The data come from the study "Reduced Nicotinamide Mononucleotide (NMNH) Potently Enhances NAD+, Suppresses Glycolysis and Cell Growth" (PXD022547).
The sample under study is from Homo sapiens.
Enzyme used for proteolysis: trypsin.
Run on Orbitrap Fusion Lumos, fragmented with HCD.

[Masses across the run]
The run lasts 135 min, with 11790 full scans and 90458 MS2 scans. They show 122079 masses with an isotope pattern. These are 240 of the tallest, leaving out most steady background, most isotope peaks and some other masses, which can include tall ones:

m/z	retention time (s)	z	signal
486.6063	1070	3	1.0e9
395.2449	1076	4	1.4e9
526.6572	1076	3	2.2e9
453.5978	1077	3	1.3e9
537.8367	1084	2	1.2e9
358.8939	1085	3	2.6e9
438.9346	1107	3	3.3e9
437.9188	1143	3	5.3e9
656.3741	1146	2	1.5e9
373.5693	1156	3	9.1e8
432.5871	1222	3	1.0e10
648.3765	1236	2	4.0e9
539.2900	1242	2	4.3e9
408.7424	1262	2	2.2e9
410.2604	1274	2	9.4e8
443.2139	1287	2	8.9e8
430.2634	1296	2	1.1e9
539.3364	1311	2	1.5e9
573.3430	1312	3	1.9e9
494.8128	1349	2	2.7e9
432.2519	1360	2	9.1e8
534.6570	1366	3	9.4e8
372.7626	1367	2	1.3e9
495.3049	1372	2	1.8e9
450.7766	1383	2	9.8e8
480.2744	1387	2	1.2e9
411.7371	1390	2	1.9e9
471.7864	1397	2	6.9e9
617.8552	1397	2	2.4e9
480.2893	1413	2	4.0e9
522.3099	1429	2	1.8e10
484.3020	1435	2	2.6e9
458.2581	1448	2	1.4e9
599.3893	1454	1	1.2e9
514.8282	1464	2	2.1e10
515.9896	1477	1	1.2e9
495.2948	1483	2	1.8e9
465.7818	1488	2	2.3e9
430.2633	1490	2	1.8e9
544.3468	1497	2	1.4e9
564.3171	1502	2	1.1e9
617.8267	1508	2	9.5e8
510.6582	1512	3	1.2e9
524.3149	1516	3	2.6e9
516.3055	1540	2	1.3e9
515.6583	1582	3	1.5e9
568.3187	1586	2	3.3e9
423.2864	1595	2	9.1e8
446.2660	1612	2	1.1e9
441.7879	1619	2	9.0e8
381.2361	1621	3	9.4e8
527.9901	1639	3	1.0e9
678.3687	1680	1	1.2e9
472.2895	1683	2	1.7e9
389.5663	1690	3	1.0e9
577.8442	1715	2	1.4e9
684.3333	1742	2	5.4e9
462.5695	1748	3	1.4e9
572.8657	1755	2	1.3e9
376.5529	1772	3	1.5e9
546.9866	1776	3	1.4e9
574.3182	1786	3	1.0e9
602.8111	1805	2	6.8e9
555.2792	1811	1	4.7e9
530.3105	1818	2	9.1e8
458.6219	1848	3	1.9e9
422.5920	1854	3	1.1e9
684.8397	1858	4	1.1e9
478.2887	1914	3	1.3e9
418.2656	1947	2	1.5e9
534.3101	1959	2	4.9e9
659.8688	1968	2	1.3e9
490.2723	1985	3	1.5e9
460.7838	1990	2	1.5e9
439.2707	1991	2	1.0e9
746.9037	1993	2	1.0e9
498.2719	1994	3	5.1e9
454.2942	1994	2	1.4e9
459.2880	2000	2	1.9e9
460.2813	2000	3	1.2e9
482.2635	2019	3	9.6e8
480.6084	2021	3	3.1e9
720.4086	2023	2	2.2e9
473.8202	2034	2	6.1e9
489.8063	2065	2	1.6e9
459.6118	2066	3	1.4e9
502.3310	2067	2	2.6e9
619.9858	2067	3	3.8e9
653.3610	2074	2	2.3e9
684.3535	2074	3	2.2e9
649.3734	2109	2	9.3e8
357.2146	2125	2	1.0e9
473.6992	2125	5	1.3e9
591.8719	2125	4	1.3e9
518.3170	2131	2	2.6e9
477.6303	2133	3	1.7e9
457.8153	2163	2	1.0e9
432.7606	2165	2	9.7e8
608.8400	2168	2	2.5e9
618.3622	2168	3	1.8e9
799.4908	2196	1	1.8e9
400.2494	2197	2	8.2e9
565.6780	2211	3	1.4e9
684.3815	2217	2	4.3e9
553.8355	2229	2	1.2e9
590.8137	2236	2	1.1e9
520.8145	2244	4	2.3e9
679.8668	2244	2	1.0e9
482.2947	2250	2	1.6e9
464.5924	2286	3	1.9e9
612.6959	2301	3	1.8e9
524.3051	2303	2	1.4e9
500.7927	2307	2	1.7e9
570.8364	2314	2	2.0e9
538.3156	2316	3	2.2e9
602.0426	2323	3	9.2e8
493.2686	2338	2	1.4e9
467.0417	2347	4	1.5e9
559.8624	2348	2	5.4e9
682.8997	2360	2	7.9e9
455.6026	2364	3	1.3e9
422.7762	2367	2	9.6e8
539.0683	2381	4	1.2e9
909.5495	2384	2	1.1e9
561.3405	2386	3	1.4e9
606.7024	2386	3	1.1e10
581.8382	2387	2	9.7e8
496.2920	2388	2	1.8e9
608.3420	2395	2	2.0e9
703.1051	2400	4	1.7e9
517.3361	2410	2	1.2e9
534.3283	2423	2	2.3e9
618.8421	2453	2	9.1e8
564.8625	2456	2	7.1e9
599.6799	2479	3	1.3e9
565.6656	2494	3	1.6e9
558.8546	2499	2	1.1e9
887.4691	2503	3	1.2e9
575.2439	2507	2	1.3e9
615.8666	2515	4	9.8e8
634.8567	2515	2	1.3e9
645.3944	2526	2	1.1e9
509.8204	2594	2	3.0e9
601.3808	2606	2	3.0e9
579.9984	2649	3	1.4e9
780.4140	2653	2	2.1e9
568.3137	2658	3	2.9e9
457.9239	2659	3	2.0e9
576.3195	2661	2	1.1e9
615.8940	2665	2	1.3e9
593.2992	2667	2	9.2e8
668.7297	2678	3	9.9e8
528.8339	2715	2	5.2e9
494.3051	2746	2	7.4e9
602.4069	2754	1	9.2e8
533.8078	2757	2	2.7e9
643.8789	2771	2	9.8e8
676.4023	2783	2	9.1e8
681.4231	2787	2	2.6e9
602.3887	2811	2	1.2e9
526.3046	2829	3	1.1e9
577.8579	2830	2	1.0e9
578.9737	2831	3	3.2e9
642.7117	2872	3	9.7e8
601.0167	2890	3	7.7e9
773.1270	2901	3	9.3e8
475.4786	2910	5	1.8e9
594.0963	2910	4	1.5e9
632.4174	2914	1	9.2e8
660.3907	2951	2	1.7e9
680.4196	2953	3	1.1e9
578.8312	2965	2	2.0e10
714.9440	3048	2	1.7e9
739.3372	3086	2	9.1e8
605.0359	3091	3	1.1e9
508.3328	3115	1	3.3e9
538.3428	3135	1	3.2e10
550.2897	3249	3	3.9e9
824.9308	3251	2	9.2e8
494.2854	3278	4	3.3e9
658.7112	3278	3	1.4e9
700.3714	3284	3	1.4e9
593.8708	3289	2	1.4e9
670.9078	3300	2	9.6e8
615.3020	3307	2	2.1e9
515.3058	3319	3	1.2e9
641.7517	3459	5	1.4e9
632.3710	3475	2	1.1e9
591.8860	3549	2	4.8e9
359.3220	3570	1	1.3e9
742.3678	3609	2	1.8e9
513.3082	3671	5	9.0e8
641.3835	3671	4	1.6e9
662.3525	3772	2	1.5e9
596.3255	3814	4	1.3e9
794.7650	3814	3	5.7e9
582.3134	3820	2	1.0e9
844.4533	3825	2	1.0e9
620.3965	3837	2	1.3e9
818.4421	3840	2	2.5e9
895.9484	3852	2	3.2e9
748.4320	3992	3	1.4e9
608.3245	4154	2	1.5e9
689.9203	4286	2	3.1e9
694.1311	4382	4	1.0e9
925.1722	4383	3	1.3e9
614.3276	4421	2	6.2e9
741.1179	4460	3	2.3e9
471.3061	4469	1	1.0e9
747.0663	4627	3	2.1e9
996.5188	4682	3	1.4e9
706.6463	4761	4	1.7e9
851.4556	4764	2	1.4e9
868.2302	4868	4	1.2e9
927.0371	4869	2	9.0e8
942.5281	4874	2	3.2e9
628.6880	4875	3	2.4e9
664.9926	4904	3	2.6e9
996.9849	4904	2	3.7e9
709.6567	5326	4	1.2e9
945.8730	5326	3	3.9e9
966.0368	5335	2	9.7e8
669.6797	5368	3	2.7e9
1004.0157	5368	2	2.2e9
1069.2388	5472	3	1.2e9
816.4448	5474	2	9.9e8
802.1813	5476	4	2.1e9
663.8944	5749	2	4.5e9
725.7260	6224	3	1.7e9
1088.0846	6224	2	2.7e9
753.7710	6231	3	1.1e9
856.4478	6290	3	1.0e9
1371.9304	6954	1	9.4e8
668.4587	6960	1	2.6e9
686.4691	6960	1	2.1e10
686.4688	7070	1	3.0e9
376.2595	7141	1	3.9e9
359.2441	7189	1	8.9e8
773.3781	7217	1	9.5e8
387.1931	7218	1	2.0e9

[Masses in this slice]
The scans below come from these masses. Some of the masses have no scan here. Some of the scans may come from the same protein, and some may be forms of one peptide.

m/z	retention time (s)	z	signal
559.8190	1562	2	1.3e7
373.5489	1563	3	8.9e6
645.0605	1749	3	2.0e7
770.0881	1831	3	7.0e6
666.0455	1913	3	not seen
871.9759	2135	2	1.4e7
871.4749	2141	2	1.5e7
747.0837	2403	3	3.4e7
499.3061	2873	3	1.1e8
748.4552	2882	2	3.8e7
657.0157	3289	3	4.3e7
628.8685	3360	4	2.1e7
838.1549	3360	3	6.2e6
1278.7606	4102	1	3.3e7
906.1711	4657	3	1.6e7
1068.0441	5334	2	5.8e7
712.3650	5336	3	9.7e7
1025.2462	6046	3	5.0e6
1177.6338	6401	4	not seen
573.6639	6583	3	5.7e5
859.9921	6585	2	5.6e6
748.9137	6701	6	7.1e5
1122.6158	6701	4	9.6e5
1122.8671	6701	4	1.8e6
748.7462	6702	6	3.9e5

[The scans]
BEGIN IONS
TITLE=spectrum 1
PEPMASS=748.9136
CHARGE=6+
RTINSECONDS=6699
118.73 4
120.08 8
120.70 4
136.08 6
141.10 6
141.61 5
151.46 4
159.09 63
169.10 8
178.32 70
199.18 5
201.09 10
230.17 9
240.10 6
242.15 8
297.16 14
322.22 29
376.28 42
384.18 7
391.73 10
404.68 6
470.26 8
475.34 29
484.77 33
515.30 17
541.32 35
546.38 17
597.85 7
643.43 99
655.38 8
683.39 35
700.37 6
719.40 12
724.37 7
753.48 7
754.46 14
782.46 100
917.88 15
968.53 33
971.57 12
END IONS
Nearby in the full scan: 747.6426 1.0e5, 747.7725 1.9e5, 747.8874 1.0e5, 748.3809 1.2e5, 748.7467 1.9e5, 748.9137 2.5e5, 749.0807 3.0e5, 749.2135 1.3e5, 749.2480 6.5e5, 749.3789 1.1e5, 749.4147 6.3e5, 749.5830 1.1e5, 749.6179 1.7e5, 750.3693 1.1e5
Sequence: [TMT6plex]-GEVPAVWLLDAGIITQETLEALAQGTQSPAQVAEQPAVK[TMT6plex] as its M+1 isotope - 60%
Source protein: Epiplakin (EPPK1, P58107), if the peptide is right
Peak identities:
- 141.10: int PA-CO
- 159.09: W immonium
- 169.10: int PA
- 201.09: int EA
- 230.17: whole tag
- 242.15: int AGI
- 297.16: int PAQ
- 322.22: y4^2+
- 376.28: y1
- 384.18: int QSPA
- 475.34: y2
- 515.30: b3
- 546.38: y3
- 643.43: y4
- 683.39: b5
- 754.46: y5-NH3
- 782.46: b6
- 968.53: b7
- 971.57: y7

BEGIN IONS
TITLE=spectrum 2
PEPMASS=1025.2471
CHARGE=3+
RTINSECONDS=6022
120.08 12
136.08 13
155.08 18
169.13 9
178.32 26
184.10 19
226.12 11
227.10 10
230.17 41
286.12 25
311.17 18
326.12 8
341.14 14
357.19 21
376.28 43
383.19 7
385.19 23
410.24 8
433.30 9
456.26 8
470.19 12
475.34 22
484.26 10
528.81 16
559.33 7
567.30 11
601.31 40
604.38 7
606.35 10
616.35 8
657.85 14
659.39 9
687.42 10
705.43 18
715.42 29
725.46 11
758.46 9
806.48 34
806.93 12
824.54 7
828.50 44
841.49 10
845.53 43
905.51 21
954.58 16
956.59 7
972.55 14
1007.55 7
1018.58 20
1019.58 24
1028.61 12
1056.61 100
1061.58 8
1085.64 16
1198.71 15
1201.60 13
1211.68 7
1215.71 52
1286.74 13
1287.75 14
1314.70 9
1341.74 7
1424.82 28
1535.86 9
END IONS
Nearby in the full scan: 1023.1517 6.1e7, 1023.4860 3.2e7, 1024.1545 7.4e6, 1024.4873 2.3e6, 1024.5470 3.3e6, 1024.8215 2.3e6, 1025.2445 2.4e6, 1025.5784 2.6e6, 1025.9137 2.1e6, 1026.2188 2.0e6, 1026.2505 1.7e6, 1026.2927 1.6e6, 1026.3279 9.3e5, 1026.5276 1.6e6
Sequence: no peptide assigned

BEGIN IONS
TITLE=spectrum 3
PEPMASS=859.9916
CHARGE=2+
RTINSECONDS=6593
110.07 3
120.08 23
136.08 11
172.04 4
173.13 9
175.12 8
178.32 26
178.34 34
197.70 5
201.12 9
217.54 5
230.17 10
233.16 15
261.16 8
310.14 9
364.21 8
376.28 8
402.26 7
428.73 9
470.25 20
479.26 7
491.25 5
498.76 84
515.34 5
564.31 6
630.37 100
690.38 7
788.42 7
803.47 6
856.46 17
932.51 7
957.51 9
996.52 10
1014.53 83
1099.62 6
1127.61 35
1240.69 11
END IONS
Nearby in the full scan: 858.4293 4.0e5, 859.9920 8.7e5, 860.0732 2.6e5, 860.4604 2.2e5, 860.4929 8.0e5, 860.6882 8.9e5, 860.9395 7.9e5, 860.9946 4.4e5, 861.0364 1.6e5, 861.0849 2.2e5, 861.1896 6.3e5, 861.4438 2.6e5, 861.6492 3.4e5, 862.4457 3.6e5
Sequence: [TMT6plex]-ATLDPETGLLFLSL - 99%
Source protein: Epiplakin (EPPK1, P58107)
Peak identities:
- 120.08: F immonium
- 201.12: y2-H2O
- 230.17: whole tag
- 233.16: int LF-CO
- 261.16: int LF
- 402.26: b2
- 515.34: b3
- 630.37: b4
- 856.46: b6
- 957.51: b7
- 996.52: b8-H2O
- 1014.53: b8
- 1099.62: a9
- 1127.61: b9
- 1240.69: b10

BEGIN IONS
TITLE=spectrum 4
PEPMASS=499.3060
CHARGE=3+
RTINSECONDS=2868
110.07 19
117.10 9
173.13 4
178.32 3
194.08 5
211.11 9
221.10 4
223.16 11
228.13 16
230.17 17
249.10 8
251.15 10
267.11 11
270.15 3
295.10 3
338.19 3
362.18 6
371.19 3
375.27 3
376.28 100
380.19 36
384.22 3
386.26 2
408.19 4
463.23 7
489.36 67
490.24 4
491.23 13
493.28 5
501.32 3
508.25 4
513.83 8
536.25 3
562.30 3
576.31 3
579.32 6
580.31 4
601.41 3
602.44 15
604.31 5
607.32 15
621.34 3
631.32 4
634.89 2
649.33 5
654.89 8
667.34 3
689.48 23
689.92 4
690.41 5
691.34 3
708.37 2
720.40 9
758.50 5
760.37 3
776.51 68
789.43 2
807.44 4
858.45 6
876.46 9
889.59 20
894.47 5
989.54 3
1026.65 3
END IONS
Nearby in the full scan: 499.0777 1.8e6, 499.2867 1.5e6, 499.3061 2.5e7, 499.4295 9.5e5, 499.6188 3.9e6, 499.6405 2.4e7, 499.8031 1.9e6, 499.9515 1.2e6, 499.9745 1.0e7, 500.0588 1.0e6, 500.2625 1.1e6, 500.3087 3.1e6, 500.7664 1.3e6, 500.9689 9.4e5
Sequence: VQIEHISSLIK[TMT6plex] - 99%
Source protein: 26S proteasome non-ATPase regulatory subunit 11 (PSMD11, O00231)
Peak identities:
- 110.07: H immonium
- 211.11: b2-NH3
- 223.16: int HI-CO
- 228.13: b2
- 230.17: whole tag
- 249.10: int EH-H2O
- 251.15: int HI
- 267.11: int EH
- 338.19: int HIS
- 362.18: int IEH-H2O
- 371.19: int QIE
- 376.28: y1
- 380.19: int IEH
- 489.36: y2
- 493.28: int IEHI
- 508.25: int QIEH
- 513.83: y7^2+
- 579.32: a5
- 602.44: y3
- 607.32: b5
- 634.89: y9^2+
- 689.48: y4
- 689.92: y10-H2O^2+
- 690.41: y10-NH3^2+
- 720.40: b6
- 758.50: y5-H2O
- 776.51: y5
- 789.43: b7-H2O
- 807.44: b7
- 876.46: b8-H2O
- 889.59: y6
- 894.47: b8
- 989.54: b9-H2O
- 1026.65: y7

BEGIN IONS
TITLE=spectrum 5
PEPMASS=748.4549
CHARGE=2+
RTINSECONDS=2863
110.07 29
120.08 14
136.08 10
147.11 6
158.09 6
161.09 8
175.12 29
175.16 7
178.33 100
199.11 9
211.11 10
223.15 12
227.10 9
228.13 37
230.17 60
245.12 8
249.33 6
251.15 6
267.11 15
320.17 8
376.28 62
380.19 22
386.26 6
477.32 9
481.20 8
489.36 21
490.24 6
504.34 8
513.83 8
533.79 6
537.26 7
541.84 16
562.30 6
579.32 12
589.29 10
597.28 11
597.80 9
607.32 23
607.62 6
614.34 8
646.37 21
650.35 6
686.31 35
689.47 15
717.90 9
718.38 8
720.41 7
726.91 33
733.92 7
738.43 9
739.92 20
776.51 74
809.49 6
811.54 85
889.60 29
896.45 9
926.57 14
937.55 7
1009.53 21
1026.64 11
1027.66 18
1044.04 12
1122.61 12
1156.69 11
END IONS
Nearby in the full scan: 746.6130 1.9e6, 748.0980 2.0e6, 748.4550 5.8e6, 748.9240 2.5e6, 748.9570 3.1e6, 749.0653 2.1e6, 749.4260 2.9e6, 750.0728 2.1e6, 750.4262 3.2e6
Same neutral mass as scan 4, at another charge and at about the same time. The peaks in common include that scan's b6, y1, y2, y4, y5, y6, y7 and y7^2+.
Sequence: VQIEHISSLIK[TMT6plex] - 99%
Source protein: 26S proteasome non-ATPase regulatory subunit 11 (PSMD11, O00231)
Peak identities:
- 110.07: H immonium
- 211.11: b2-NH3
- 228.13: b2
- 230.17: whole tag
- 376.28: y1
- 380.19: int IEH
- 489.36: y2
- 513.83: y7^2+
- 579.32: a5
- 607.32: b5
- 689.47: y4
- 720.41: b6
- 776.51: y5
- 889.60: y6
- 1026.64: y7

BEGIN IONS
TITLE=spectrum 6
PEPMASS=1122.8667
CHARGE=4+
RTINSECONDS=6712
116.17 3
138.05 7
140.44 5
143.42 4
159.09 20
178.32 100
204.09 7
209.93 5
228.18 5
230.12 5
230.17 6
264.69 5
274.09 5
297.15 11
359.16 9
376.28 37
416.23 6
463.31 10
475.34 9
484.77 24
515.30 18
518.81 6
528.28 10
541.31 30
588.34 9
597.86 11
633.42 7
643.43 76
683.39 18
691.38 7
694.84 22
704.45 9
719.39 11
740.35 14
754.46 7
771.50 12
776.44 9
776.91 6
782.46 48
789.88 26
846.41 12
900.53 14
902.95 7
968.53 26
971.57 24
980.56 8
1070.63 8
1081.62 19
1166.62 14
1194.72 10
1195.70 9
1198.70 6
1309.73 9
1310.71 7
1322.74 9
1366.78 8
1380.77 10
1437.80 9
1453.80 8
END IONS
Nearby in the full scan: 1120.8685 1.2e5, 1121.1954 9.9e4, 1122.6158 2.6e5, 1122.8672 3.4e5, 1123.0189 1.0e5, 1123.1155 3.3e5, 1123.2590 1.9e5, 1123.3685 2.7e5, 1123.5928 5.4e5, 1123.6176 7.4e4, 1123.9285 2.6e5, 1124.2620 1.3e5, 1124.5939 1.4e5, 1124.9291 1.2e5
Sequence: [TMT6plex]-GEVPAVWLLDAGIITQETLEALAQGTQSPAQVAEQPAVK[TMT6plex] as its M+1 isotope - 98%
Source protein: Epiplakin (EPPK1, P58107)
Peak identities:
- 159.09: W immonium
- 230.17: whole tag
- 297.15: int PAQ
- 359.16: int TQE
- 376.28: y1
- 416.23: b2
- 475.34: y2
- 515.30: b3
- 528.28: int WLLD
- 643.43: y4
- 683.39: b5
- 754.46: y5-NH3
- 771.50: y5
- 782.46: b6
- 900.53: y6
- 968.53: b7
- 971.57: y7
- 1070.63: y8
- 1081.62: b8
- 1194.72: b9
- 1198.70: y9
- 1309.73: b10
- 1366.78: y11
- 1380.77: b11
- 1437.80: b12
- 1453.80: y12

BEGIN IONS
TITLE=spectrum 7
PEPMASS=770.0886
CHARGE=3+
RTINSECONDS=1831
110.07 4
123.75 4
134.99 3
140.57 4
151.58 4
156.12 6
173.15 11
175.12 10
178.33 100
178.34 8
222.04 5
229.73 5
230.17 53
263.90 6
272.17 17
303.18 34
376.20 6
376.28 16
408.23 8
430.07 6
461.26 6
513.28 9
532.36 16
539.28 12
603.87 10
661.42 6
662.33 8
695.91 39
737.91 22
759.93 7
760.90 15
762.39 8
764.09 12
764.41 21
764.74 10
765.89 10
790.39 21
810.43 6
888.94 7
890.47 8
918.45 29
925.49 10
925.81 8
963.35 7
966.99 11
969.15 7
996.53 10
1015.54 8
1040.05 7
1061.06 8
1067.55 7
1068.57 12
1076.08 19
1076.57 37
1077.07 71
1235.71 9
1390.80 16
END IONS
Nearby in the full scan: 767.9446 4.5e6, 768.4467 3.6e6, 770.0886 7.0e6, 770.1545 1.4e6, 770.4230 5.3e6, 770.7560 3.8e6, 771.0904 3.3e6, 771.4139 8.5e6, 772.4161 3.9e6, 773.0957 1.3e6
Sequence: [TMT6plex]-SGSSGGQQPSGMK[TMT6plex]EGVK[TMT6plex] - 99%
Source protein: MICOS complex subunit MIC25 (CHCHD6, Q9BRQ6)
Peak identities:
- 230.17: whole tag
- 376.28: y1
- 461.26: b3
- 532.36: y3
- 603.87: y7^2+
- 661.42: y4
- 662.33: b6
- 695.91: y9^2+
- 759.93: y10^2+
- 764.09: precursor-H2O^3+
- 764.41: precursor-NH3^3+
- 790.39: b7
- 888.94: b14^2+
- 918.45: b8
- 966.99: b16^2+
- 996.53: y16^2+
- 1390.80: y9

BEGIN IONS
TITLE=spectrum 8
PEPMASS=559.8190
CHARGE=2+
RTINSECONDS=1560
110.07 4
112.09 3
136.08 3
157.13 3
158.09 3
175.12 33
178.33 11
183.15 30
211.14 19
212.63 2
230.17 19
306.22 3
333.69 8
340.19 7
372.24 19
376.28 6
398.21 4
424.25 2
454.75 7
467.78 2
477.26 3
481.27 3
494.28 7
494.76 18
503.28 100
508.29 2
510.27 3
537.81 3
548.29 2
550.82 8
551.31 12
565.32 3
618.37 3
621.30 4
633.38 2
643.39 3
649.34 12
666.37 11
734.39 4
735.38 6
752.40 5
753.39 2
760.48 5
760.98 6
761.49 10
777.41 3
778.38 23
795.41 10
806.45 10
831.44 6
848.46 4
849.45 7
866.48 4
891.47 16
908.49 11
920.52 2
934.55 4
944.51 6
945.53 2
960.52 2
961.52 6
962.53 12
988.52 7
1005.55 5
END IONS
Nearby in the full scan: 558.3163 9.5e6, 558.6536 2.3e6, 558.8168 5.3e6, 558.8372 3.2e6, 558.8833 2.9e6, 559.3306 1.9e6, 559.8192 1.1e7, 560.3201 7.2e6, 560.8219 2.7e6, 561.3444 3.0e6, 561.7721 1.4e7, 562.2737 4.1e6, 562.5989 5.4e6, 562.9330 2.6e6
Sequence: LPLETAYRR - 99%
Source protein: Epiplakin (EPPK1, P58107)
Peak identities:
- 112.09: R-NH3 immonium
- 136.08: Y immonium
- 158.09: y1-NH3
- 175.12: y1
- 183.15: a2
- 211.14: b2
- 306.22: b3-H2O
- 333.69: y5^2+
- 340.19: int PLE
- 398.21: y6^2+
- 454.75: y7^2+
- 477.26: y3-NH3
- 494.76: y8-NH3^2+
- 503.28: y8^2+
- 548.29: y4-NH3
- 550.82: precursor-H2O^2+
- 551.31: precursor-NH3^2+
- 565.32: y4
- 649.34: y5-NH3
- 666.37: y5
- 777.41: y6-H2O
- 778.38: y6-NH3
- 795.41: y6
- 891.47: y7-NH3
- 908.49: y7
- 944.51: b8
- 988.52: y8-NH3
- 1005.55: y8

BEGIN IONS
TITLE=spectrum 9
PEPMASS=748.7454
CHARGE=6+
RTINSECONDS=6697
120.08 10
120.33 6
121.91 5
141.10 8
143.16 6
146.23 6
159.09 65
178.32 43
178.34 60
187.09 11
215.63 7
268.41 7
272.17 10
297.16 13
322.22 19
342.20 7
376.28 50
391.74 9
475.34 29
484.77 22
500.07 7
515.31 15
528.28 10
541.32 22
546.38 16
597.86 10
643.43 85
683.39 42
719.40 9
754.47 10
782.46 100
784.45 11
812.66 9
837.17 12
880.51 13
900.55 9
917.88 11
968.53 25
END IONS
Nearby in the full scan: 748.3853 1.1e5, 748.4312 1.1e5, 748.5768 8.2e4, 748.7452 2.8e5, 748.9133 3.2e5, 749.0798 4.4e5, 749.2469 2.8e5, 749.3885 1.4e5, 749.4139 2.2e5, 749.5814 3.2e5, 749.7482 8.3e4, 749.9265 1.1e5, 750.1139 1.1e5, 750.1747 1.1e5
Sequence: [TMT6plex]-GEVPAVWLLDAGIITQETLEALAQGTQSPAQVAEQPAVK[TMT6plex] - 60%
Source protein: Epiplakin (EPPK1, P58107), if the peptide is right
Peak identities:
- 159.09: W immonium
- 297.16: int PAQ
- 322.22: y4^2+
- 342.20: int LLD
- 376.28: y1
- 475.34: y2
- 515.31: b3
- 528.28: int WLLD
- 546.38: y3
- 643.43: y4
- 683.39: b5
- 754.47: y5-NH3
- 782.46: b6
- 968.53: b7

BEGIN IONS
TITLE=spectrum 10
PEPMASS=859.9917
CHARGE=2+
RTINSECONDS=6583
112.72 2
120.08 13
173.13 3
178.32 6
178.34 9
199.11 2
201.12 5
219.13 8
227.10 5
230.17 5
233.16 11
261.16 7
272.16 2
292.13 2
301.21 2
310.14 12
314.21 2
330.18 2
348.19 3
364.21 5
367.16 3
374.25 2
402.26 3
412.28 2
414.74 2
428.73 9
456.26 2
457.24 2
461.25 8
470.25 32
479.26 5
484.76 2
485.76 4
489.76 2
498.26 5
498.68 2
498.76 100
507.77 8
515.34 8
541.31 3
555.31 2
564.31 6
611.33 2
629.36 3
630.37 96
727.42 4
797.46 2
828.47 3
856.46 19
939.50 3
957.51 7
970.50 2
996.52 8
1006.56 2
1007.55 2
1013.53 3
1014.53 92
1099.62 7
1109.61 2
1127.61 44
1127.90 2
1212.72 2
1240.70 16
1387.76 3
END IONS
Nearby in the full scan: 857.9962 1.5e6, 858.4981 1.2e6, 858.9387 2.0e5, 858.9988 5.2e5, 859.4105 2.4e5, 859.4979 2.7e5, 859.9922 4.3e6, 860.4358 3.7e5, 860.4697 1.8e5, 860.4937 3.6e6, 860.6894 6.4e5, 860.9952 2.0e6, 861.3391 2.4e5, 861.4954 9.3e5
Same precursor as scan 3 and at about the same time. Shared peaks include that scan's b2, b3, b4, b6, b7, b8, b9 and b10.
Sequence: [TMT6plex]-ATLDPETGLLFLSL - 99%
Source protein: Epiplakin (EPPK1, P58107)
Peak identities:
- 120.08: F immonium
- 199.11: int PE-CO
- 201.12: y2-H2O
- 219.13: y2
- 227.10: int PE
- 230.17: whole tag
- 233.16: int LF-CO
- 261.16: int LF
- 272.16: int TGL
- 301.21: b1
- 314.21: y3-H2O
- 330.18: int FLS-H2O
- 348.19: int FLS
- 402.26: b2
- 498.26: int PETGL
- 515.34: b3
- 630.37: b4
- 727.42: b5
- 828.47: a6
- 856.46: b6
- 939.50: b7-H2O
- 957.51: b7
- 996.52: b8-H2O
- 1014.53: b8
- 1099.62: a9
- 1109.61: b9-H2O
- 1127.61: b9
- 1240.70: b10
- 1387.76: b11

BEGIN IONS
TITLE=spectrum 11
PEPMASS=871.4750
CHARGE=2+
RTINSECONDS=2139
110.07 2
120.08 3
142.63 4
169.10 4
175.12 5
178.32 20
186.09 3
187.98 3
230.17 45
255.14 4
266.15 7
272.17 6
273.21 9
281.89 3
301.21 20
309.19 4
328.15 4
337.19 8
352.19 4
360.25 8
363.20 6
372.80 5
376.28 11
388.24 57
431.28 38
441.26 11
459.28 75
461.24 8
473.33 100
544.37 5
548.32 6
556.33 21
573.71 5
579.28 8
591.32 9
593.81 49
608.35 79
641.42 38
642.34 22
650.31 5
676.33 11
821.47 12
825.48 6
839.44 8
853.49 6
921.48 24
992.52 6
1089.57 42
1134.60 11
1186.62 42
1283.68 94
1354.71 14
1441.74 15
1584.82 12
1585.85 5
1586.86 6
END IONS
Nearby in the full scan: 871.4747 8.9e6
Sequence: [TMT6plex]-ASAPPPAPSEPPAAPR - 99%
Source protein: PDZ domain-containing protein GIPC3 (GIPC3, Q8TF64)
Peak identities:
- 169.10: int AP
- 175.12: y1
- 230.17: whole tag
- 255.14: y2-NH3
- 266.15: int APP
- 272.17: y2
- 273.21: a1
- 301.21: b1
- 337.19: int PPAA
- 360.25: a2
- 363.20: int APPP
- 388.24: b2
- 431.28: a3
- 441.26: b3-H2O
- 459.28: b3
- 461.24: y9^2+
- 556.33: b4
- 579.28: int PPAPSE
- 591.32: y6-NH3
- 593.81: y12^2+
- 608.35: y6
- 642.34: y13^2+
- 821.47: b7
- 921.48: y9
- 992.52: y10
- 1089.57: y11
- 1134.60: b10
- 1186.62: y12
- 1283.68: y13
- 1354.71: y14
- 1441.74: y15

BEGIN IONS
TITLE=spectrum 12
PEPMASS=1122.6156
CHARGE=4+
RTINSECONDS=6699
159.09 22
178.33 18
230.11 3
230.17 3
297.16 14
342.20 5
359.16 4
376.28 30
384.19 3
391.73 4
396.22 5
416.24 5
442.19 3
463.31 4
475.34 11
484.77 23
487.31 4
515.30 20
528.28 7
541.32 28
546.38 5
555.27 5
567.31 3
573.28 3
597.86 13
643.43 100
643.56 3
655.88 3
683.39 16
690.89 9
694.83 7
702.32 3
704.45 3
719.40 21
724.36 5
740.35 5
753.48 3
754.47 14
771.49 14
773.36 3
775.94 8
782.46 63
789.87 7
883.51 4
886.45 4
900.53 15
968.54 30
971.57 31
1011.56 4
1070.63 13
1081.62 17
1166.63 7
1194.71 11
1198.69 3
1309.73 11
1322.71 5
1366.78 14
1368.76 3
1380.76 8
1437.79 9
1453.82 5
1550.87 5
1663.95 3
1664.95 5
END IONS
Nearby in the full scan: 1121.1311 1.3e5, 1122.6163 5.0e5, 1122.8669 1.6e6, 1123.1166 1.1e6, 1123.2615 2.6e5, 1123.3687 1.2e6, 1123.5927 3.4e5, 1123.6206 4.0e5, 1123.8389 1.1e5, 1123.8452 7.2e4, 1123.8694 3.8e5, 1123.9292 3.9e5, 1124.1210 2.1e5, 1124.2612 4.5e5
Sequence: [TMT6plex]-GEVPAVWLLDAGIITQETLEALAQGTQSPAQVAEQPAVK[TMT6plex] - 99%
Source protein: Epiplakin (EPPK1, P58107)
Peak identities:
- 159.09: W immonium
- 230.11: int TQ
- 230.17: whole tag
- 297.16: int PAQ
- 342.20: int LLD
- 359.16: int TQE
- 376.28: y1
- 384.19: int QSPA
- 396.22: int PAQV
- 416.24: b2
- 475.34: y2
- 487.31: a3
- 515.30: b3
- 528.28: int WLLD
- 546.38: y3
- 643.43: y4
- 683.39: b5
- 754.47: y5-NH3
- 771.49: y5
- 782.46: b6
- 883.51: y6-NH3
- 900.53: y6
- 968.54: b7
- 971.57: y7
- 1070.63: y8
- 1081.62: b8
- 1194.71: b9
- 1198.69: y9
- 1309.73: b10
- 1366.78: y11
- 1380.76: b11
- 1437.79: b12
- 1453.82: y12
- 1550.87: b13
- 1663.95: b14
- 1664.95: b14 M+1

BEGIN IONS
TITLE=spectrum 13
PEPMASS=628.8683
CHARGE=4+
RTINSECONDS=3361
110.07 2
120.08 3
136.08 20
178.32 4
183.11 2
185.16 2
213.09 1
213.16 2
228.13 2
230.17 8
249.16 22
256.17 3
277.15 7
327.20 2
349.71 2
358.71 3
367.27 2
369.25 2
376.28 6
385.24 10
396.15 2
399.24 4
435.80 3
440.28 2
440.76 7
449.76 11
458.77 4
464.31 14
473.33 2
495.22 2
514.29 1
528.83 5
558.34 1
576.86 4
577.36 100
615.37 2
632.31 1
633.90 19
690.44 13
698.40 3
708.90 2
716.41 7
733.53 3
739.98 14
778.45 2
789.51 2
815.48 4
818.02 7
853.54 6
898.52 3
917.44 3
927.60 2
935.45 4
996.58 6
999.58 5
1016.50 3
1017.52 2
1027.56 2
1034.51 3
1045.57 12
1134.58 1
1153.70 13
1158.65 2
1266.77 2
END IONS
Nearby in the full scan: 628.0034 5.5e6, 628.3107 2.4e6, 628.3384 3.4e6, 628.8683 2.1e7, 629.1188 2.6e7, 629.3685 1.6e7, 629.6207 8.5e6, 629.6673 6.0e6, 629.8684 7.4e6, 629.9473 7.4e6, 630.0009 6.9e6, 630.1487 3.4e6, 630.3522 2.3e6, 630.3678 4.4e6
Sequence: YLEGTGSVAGVVLLPEGHK[TMT6plex]K[TMT6plex] - 99%
Source protein: Epiplakin (EPPK1, P58107)
Peak identities:
- 110.07: H immonium
- 136.08: Y immonium
- 185.16: int VL-CO
- 213.16: int VL
- 228.13: int VAG
- 230.17: whole tag
- 249.16: a2
- 256.17: int GVV
- 277.15: b2
- 327.20: int VAGV
- 367.27: y2^2+
- 369.25: int GVVL
- 376.28: y1
- 385.24: y6^3+
- 435.80: y3^2+
- 464.31: y4^2+
- 528.83: y5^2+
- 577.36: y6^2+
- 633.90: y7^2+
- 690.44: y8^2+
- 733.53: y2
- 739.98: y9^2+
- 789.51: y10^2+
- 818.02: y11^2+
- 853.54: y12^2+
- 917.44: b10-H2O
- 927.60: y4
- 935.45: b10
- 1016.50: b11-H2O
- 1034.51: b11
- 1153.70: y6

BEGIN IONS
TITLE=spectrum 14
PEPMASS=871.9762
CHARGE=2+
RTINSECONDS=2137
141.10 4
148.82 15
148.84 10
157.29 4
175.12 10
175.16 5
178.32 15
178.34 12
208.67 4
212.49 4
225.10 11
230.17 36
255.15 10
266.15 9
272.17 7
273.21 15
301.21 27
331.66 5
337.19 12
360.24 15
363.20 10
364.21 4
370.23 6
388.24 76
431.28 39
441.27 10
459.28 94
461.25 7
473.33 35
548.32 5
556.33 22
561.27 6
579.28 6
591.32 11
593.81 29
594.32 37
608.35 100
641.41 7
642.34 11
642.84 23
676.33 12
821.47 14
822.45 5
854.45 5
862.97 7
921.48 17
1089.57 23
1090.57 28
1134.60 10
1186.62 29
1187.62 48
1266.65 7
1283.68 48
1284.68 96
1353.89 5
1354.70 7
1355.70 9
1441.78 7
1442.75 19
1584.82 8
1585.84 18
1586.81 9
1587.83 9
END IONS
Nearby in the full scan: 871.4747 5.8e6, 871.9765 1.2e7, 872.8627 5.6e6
Sequence: [TMT6plex]-ASAPPPAPSEPPAAPR as its M+1 isotope - 99%
Source protein: PDZ domain-containing protein GIPC3 (GIPC3, Q8TF64)
Peak identities:
- 175.12: y1
- 230.17: whole tag
- 255.15: y2-NH3
- 266.15: int APP
- 272.17: y2
- 273.21: a1
- 301.21: b1
- 337.19: int PPAA
- 360.24: a2
- 363.20: int APPP
- 370.23: b2-H2O
- 388.24: b2
- 431.28: a3
- 441.27: b3-H2O
- 459.28: b3
- 461.25: y9^2+
- 556.33: b4
- 579.28: int PPAPSE
- 591.32: y6-NH3
- 593.81: y12^2+
- 594.32: y12^2+ M+1
- 608.35: y6
- 642.34: y13^2+
- 642.84: y13^2+ M+1
- 821.47: b7
- 862.97: precursor-NH3^2+
- 921.48: y9
- 1089.57: y11
- 1090.57: y11 M+1
- 1134.60: b10
- 1186.62: y12
- 1187.62: y12 M+1
- 1266.65: y13-NH3
- 1283.68: y13
- 1284.68: y13 M+1
- 1354.70: y14
- 1355.70: y14 M+1

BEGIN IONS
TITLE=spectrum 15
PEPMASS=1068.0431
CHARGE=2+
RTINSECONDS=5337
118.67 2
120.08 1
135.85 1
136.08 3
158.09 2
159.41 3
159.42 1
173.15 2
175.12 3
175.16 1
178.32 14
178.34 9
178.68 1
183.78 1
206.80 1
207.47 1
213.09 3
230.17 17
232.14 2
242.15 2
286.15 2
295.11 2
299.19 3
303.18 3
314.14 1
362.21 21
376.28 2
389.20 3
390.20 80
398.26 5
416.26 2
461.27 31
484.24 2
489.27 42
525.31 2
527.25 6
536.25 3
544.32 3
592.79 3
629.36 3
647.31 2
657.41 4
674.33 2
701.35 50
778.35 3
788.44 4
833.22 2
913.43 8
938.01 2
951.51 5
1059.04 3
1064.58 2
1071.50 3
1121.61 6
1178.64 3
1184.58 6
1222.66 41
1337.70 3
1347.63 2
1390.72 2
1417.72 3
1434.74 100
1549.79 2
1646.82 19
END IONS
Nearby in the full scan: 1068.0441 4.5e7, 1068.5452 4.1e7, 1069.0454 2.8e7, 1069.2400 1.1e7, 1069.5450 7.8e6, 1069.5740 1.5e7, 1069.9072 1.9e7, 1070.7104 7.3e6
Sequence: [TMT6plex]-C[Carbamidomethyl]VPDPDTGLYMLQLAGR - 99%
Source protein: Epiplakin (EPPK1, P58107)
Peak identities:
- 136.08: Y immonium
- 158.09: y1-NH3
- 175.12: y1
- 213.09: int PD
- 230.17: whole tag
- 232.14: y2
- 242.15: int LQ
- 286.15: y3-NH3
- 295.11: int YM
- 303.18: y3
- 314.14: int PDT
- 362.21: a1
- 390.20: b1
- 416.26: y4
- 461.27: a2
- 484.24: int PDTGL
- 489.27: b2
- 536.25: int YMLQ
- 544.32: y5
- 647.31: int PDTGLY
- 657.41: y6
- 701.35: b4
- 788.44: y7
- 913.43: b6
- 951.51: y8
- 1059.04: precursor-H2O^2+
- 1064.58: y9
- 1071.50: b8
- 1121.61: y10
- 1184.58: b9
- 1222.66: y11
- 1337.70: y12
- 1347.63: b10
- 1417.72: y13-NH3
- 1434.74: y13
- 1646.82: y15

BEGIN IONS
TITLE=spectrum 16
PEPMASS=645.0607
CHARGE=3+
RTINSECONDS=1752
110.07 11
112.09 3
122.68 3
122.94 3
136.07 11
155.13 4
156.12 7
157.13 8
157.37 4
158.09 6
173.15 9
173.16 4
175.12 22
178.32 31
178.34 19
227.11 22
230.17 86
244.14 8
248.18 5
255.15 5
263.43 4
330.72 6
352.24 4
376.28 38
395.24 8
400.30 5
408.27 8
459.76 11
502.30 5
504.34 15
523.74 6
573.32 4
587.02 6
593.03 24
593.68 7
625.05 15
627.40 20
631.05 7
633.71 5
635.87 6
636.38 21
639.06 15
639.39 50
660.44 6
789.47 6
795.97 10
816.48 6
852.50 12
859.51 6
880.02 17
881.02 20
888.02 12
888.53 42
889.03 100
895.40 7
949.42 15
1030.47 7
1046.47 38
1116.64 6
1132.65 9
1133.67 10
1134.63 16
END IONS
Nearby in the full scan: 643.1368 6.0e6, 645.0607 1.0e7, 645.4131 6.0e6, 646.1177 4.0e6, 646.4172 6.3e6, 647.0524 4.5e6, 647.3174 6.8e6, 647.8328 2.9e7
Sequence: [TMT6plex]-LK[TMT6plex]VSEEEK[TMT6plex]QR - 65%
Source protein: Coiled-coil domain-containing protein 91 (CCDC91, Q7Z6B0), if the peptide is right
Peak identities:
- 112.09: R-NH3 immonium
- 158.09: y1-NH3
- 175.12: y1
- 230.17: whole tag
- 330.72: y3^2+
- 395.24: y4^2+
- 400.30: b3^2+
- 459.76: y5^2+
- 639.06: precursor-H2O^3+
- 639.39: precursor-NH3^3+
- 660.44: y3
- 789.47: y4
- 795.97: y9^2+
- 880.02: b9^2+

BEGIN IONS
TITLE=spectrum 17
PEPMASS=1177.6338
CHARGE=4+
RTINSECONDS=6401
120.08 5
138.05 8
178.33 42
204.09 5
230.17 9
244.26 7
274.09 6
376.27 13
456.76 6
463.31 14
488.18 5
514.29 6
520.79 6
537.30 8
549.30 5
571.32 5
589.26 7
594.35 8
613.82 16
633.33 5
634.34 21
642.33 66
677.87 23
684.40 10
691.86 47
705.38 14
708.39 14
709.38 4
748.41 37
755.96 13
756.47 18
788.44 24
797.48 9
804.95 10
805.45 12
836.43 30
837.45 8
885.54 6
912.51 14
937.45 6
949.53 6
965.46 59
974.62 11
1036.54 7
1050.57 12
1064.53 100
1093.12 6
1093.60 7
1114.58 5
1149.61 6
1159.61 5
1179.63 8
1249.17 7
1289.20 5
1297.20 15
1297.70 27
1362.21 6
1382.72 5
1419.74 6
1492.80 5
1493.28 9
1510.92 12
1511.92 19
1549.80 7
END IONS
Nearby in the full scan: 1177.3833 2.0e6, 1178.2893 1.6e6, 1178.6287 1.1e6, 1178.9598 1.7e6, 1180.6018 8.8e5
Sequence: [TMT6plex]-FHGILDQGEGVLIIFDEPPVDK[TMT6plex]TYEAALETIQNMSK[TMT6plex] as its M+2 isotope - 99%
Source protein: 26S proteasome non-ATPase regulatory subunit 11 (PSMD11, O00231)
Peak identities:
- 120.08: F immonium
- 230.17: whole tag
- 376.27: y1
- 456.76: b6^2+
- 463.31: y2
- 514.29: b2
- 520.79: b7^2+
- 549.30: b8^2+
- 571.32: b3
- 594.35: y3
- 613.82: b9^2+
- 633.33: b10-H2O^2+
- 642.33: b10^2+
- 684.40: b4
- 691.86: b11^2+
- 708.39: y4
- 709.38: y11-NH3^2+
- 748.41: b12^2+
- 797.48: b5
- 804.95: b13^2+
- 805.45: b13^2+ M+1
- 912.51: b6
- 949.53: y6
- 1050.57: y7
- 1179.63: y8
- 1297.20: y19^2+
- 1297.70: y19^2+ M+1
- 1382.72: b11

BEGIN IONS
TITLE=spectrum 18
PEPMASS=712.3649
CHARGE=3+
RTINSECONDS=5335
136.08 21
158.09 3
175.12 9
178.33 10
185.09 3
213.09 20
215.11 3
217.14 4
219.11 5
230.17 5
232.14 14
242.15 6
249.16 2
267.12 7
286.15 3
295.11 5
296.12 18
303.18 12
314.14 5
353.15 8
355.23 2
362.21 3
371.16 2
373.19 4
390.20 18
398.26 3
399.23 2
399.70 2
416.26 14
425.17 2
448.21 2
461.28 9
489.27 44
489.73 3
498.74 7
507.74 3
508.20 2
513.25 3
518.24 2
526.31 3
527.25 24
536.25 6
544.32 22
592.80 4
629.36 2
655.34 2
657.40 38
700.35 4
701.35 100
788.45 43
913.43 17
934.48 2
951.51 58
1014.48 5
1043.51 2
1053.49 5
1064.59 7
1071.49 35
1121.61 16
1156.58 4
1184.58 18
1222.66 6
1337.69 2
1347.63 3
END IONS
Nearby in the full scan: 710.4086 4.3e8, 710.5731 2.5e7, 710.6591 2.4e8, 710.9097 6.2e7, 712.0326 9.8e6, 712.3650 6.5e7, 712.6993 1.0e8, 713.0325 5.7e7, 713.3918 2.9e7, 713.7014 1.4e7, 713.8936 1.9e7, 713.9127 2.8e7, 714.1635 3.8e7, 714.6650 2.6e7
The same neutral mass as scan 15, at another charge and at about the same time. Recurring here: scan 15's y5, y6, y7, y8, y9, y10, y11 and y12.
Sequence: [TMT6plex]-C[Carbamidomethyl]VPDPDTGLYMLQLAGR - 99%
Source protein: Epiplakin (EPPK1, P58107)
Peak identities:
- 136.08: Y immonium
- 158.09: y1-NH3
- 175.12: y1
- 185.09: int PD-CO
- 213.09: int PD
- 215.11: y2-NH3
- 230.17: whole tag
- 232.14: y2
- 242.15: int LQ
- 267.12: int YM-CO
- 286.15: y3-NH3
- 295.11: int YM
- 296.12: int PDT-H2O
- 303.18: y3
- 314.14: int PDT
- 355.23: int LQL
- 362.21: a1
- 371.16: int PDTG
- 373.19: int MLQ
- 390.20: b1
- 399.23: y4-NH3
- 416.26: y4
- 425.17: int PDPD
- 461.28: a2
- 489.27: b2
- 536.25: int YMLQ
- 544.32: y5
- 657.40: y6
- 701.35: b4
- 788.45: y7
- 913.43: b6
- 934.48: y8-NH3
- 951.51: y8
- 1014.48: b7
- 1053.49: b8-H2O
- 1064.59: y9
- 1071.49: b8
- 1121.61: y10
- 1156.58: a9
- 1184.58: b9
- 1222.66: y11
- 1337.69: y12

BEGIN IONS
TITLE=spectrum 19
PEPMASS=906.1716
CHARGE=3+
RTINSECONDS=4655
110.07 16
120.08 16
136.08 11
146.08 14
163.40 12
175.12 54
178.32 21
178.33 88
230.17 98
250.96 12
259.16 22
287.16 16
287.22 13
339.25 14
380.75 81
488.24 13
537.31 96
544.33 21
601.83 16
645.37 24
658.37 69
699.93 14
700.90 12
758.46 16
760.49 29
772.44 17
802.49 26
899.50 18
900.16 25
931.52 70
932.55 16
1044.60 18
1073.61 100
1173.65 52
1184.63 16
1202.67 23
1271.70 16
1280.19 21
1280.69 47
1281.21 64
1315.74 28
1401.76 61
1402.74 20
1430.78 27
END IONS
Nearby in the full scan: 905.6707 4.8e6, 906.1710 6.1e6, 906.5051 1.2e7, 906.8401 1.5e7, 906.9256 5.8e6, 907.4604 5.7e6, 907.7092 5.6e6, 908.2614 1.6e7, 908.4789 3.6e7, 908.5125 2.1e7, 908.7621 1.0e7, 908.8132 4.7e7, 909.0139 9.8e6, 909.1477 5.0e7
Sequence: [TMT6plex]-TLTGK[Lactyl]EIEIDIEPTDK[TMT6plex]VER - 75%
Source protein: Ubiquitin-like protein NEDD8 (NEDD8, Q15843), if the peptide is right
Peak identities:
- 175.12: y1
- 230.17: whole tag
- 380.75: y4^2+
- 488.24: int TGK[Lactyl]E
- 537.31: y7^2+
- 601.83: y8^2+
- 658.37: y9^2+
- 760.49: y4
- 772.44: y11^2+
- 802.49: b5
- 899.50: int PTDK[TMT6plex]VE
- 900.16: precursor-H2O^3+
- 931.52: b6
- 1044.60: b7
- 1073.61: y7
- 1173.65: b8
- 1202.67: y8
- 1271.70: b18^2+
- 1315.74: y9
- 1401.76: b10
- 1430.78: y10

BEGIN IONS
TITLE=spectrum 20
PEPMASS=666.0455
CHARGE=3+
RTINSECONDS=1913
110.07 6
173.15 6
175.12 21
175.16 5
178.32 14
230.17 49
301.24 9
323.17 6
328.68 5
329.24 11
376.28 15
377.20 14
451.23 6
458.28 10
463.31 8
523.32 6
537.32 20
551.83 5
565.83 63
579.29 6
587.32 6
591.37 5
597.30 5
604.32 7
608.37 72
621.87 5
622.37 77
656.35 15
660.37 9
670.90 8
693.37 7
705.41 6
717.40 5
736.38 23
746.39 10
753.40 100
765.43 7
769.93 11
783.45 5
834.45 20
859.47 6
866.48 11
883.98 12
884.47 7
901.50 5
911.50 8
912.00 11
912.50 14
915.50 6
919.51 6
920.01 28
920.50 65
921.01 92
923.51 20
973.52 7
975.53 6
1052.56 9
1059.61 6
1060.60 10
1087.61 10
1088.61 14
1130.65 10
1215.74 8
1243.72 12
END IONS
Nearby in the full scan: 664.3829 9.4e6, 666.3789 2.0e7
Sequence: [TMT6plex]-VEEK[TMT6plex]EGIPPQQQR - 99%
Source protein: Ubiquitin-like protein NEDD8 (NEDD8, Q15843)
Peak identities:
- 175.12: y1
- 230.17: whole tag
- 301.24: a1
- 323.17: int PPQ
- 328.68: y5^2+
- 329.24: b1
- 377.20: y6^2+
- 451.23: int PPQQ
- 458.28: b2
- 537.32: b5^2+
- 565.83: b6^2+
- 579.29: int PPQQQ
- 587.32: b3
- 622.37: b7^2+
- 656.35: y5
- 660.37: precursor-NH3^3+
- 670.90: b8^2+
- 705.41: y10^2+
- 736.38: y6-NH3
- 753.40: y6
- 769.93: y11^2+
- 783.45: b10^2+
- 834.45: y12^2+
- 866.48: y7
- 923.51: y8
- 1052.56: y9
- 1130.65: b6
- 1215.74: a7
- 1243.72: b7

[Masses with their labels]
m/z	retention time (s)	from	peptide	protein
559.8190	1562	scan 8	LPLETAYRR	EPPK1
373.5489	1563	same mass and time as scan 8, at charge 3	LPLETAYRR	EPPK1
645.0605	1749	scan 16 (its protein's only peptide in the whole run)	[TMT6plex]-LK[TMT6plex]VSEEEK[TMT6plex]QR (uncertain)	CCDC91, if the peptide is right (rests on one peptide)
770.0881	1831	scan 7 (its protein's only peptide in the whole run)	[TMT6plex]-SGSSGGQQPSGMK[TMT6plex]EGVK[TMT6plex]	CHCHD6 (rests on one peptide)
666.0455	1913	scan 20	[TMT6plex]-VEEK[TMT6plex]EGIPPQQQR	NEDD8
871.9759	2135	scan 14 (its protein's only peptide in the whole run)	[TMT6plex]-ASAPPPAPSEPPAAPR as its M+1 isotope	GIPC3 (rests on one peptide)
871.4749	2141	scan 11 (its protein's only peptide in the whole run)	[TMT6plex]-ASAPPPAPSEPPAAPR	GIPC3 (rests on one peptide)
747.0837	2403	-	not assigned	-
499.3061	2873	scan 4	VQIEHISSLIK[TMT6plex]	PSMD11
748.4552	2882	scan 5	VQIEHISSLIK[TMT6plex]	PSMD11
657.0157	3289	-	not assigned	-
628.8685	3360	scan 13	YLEGTGSVAGVVLLPEGHK[TMT6plex]K[TMT6plex]	EPPK1
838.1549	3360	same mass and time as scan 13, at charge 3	YLEGTGSVAGVVLLPEGHK[TMT6plex]K[TMT6plex]	EPPK1
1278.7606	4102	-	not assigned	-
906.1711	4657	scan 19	[TMT6plex]-TLTGK[Lactyl]EIEIDIEPTDK[TMT6plex]VER (uncertain)	NEDD8, if the peptide is right
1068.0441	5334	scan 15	[TMT6plex]-C[Carbamidomethyl]VPDPDTGLYMLQLAGR	EPPK1
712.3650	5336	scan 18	[TMT6plex]-C[Carbamidomethyl]VPDPDTGLYMLQLAGR	EPPK1
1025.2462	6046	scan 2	not assigned	-
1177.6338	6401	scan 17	[TMT6plex]-FHGILDQGEGVLIIFDEPPVDK[TMT6plex]TYEAALETIQNMSK[TMT6plex] as its M+2 isotope	PSMD11
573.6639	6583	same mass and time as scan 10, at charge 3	[TMT6plex]-ATLDPETGLLFLSL	EPPK1
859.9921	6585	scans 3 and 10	[TMT6plex]-ATLDPETGLLFLSL	EPPK1
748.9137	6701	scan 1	[TMT6plex]-GEVPAVWLLDAGIITQETLEALAQGTQSPAQVAEQPAVK[TMT6plex] as its M+1 isotope (uncertain)	EPPK1, if the peptide is right
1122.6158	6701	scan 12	[TMT6plex]-GEVPAVWLLDAGIITQETLEALAQGTQSPAQVAEQPAVK[TMT6plex]	EPPK1
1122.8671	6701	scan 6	[TMT6plex]-GEVPAVWLLDAGIITQETLEALAQGTQSPAQVAEQPAVK[TMT6plex] as its M+1 isotope	EPPK1
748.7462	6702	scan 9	[TMT6plex]-GEVPAVWLLDAGIITQETLEALAQGTQSPAQVAEQPAVK[TMT6plex] (uncertain)	EPPK1, if the peptide is right

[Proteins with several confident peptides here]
- Scans 3, 6, 8, 10, 12, 13, 15 and 18: 5 peptides of Epiplakin (EPPK1, P58107). These scans cover residues 280-299, 1201-1239, 2025-2033, 2404-2420 and 5072-5085 of its 5088 residues. Scans 1 and 9 may belong here too.
- Scans 4, 5 and 17: 2 peptides of 26S proteasome non-ATPase regulatory subunit 11 (PSMD11, O00231). These scans cover residues 345-355 and 374-409 of its 422 residues.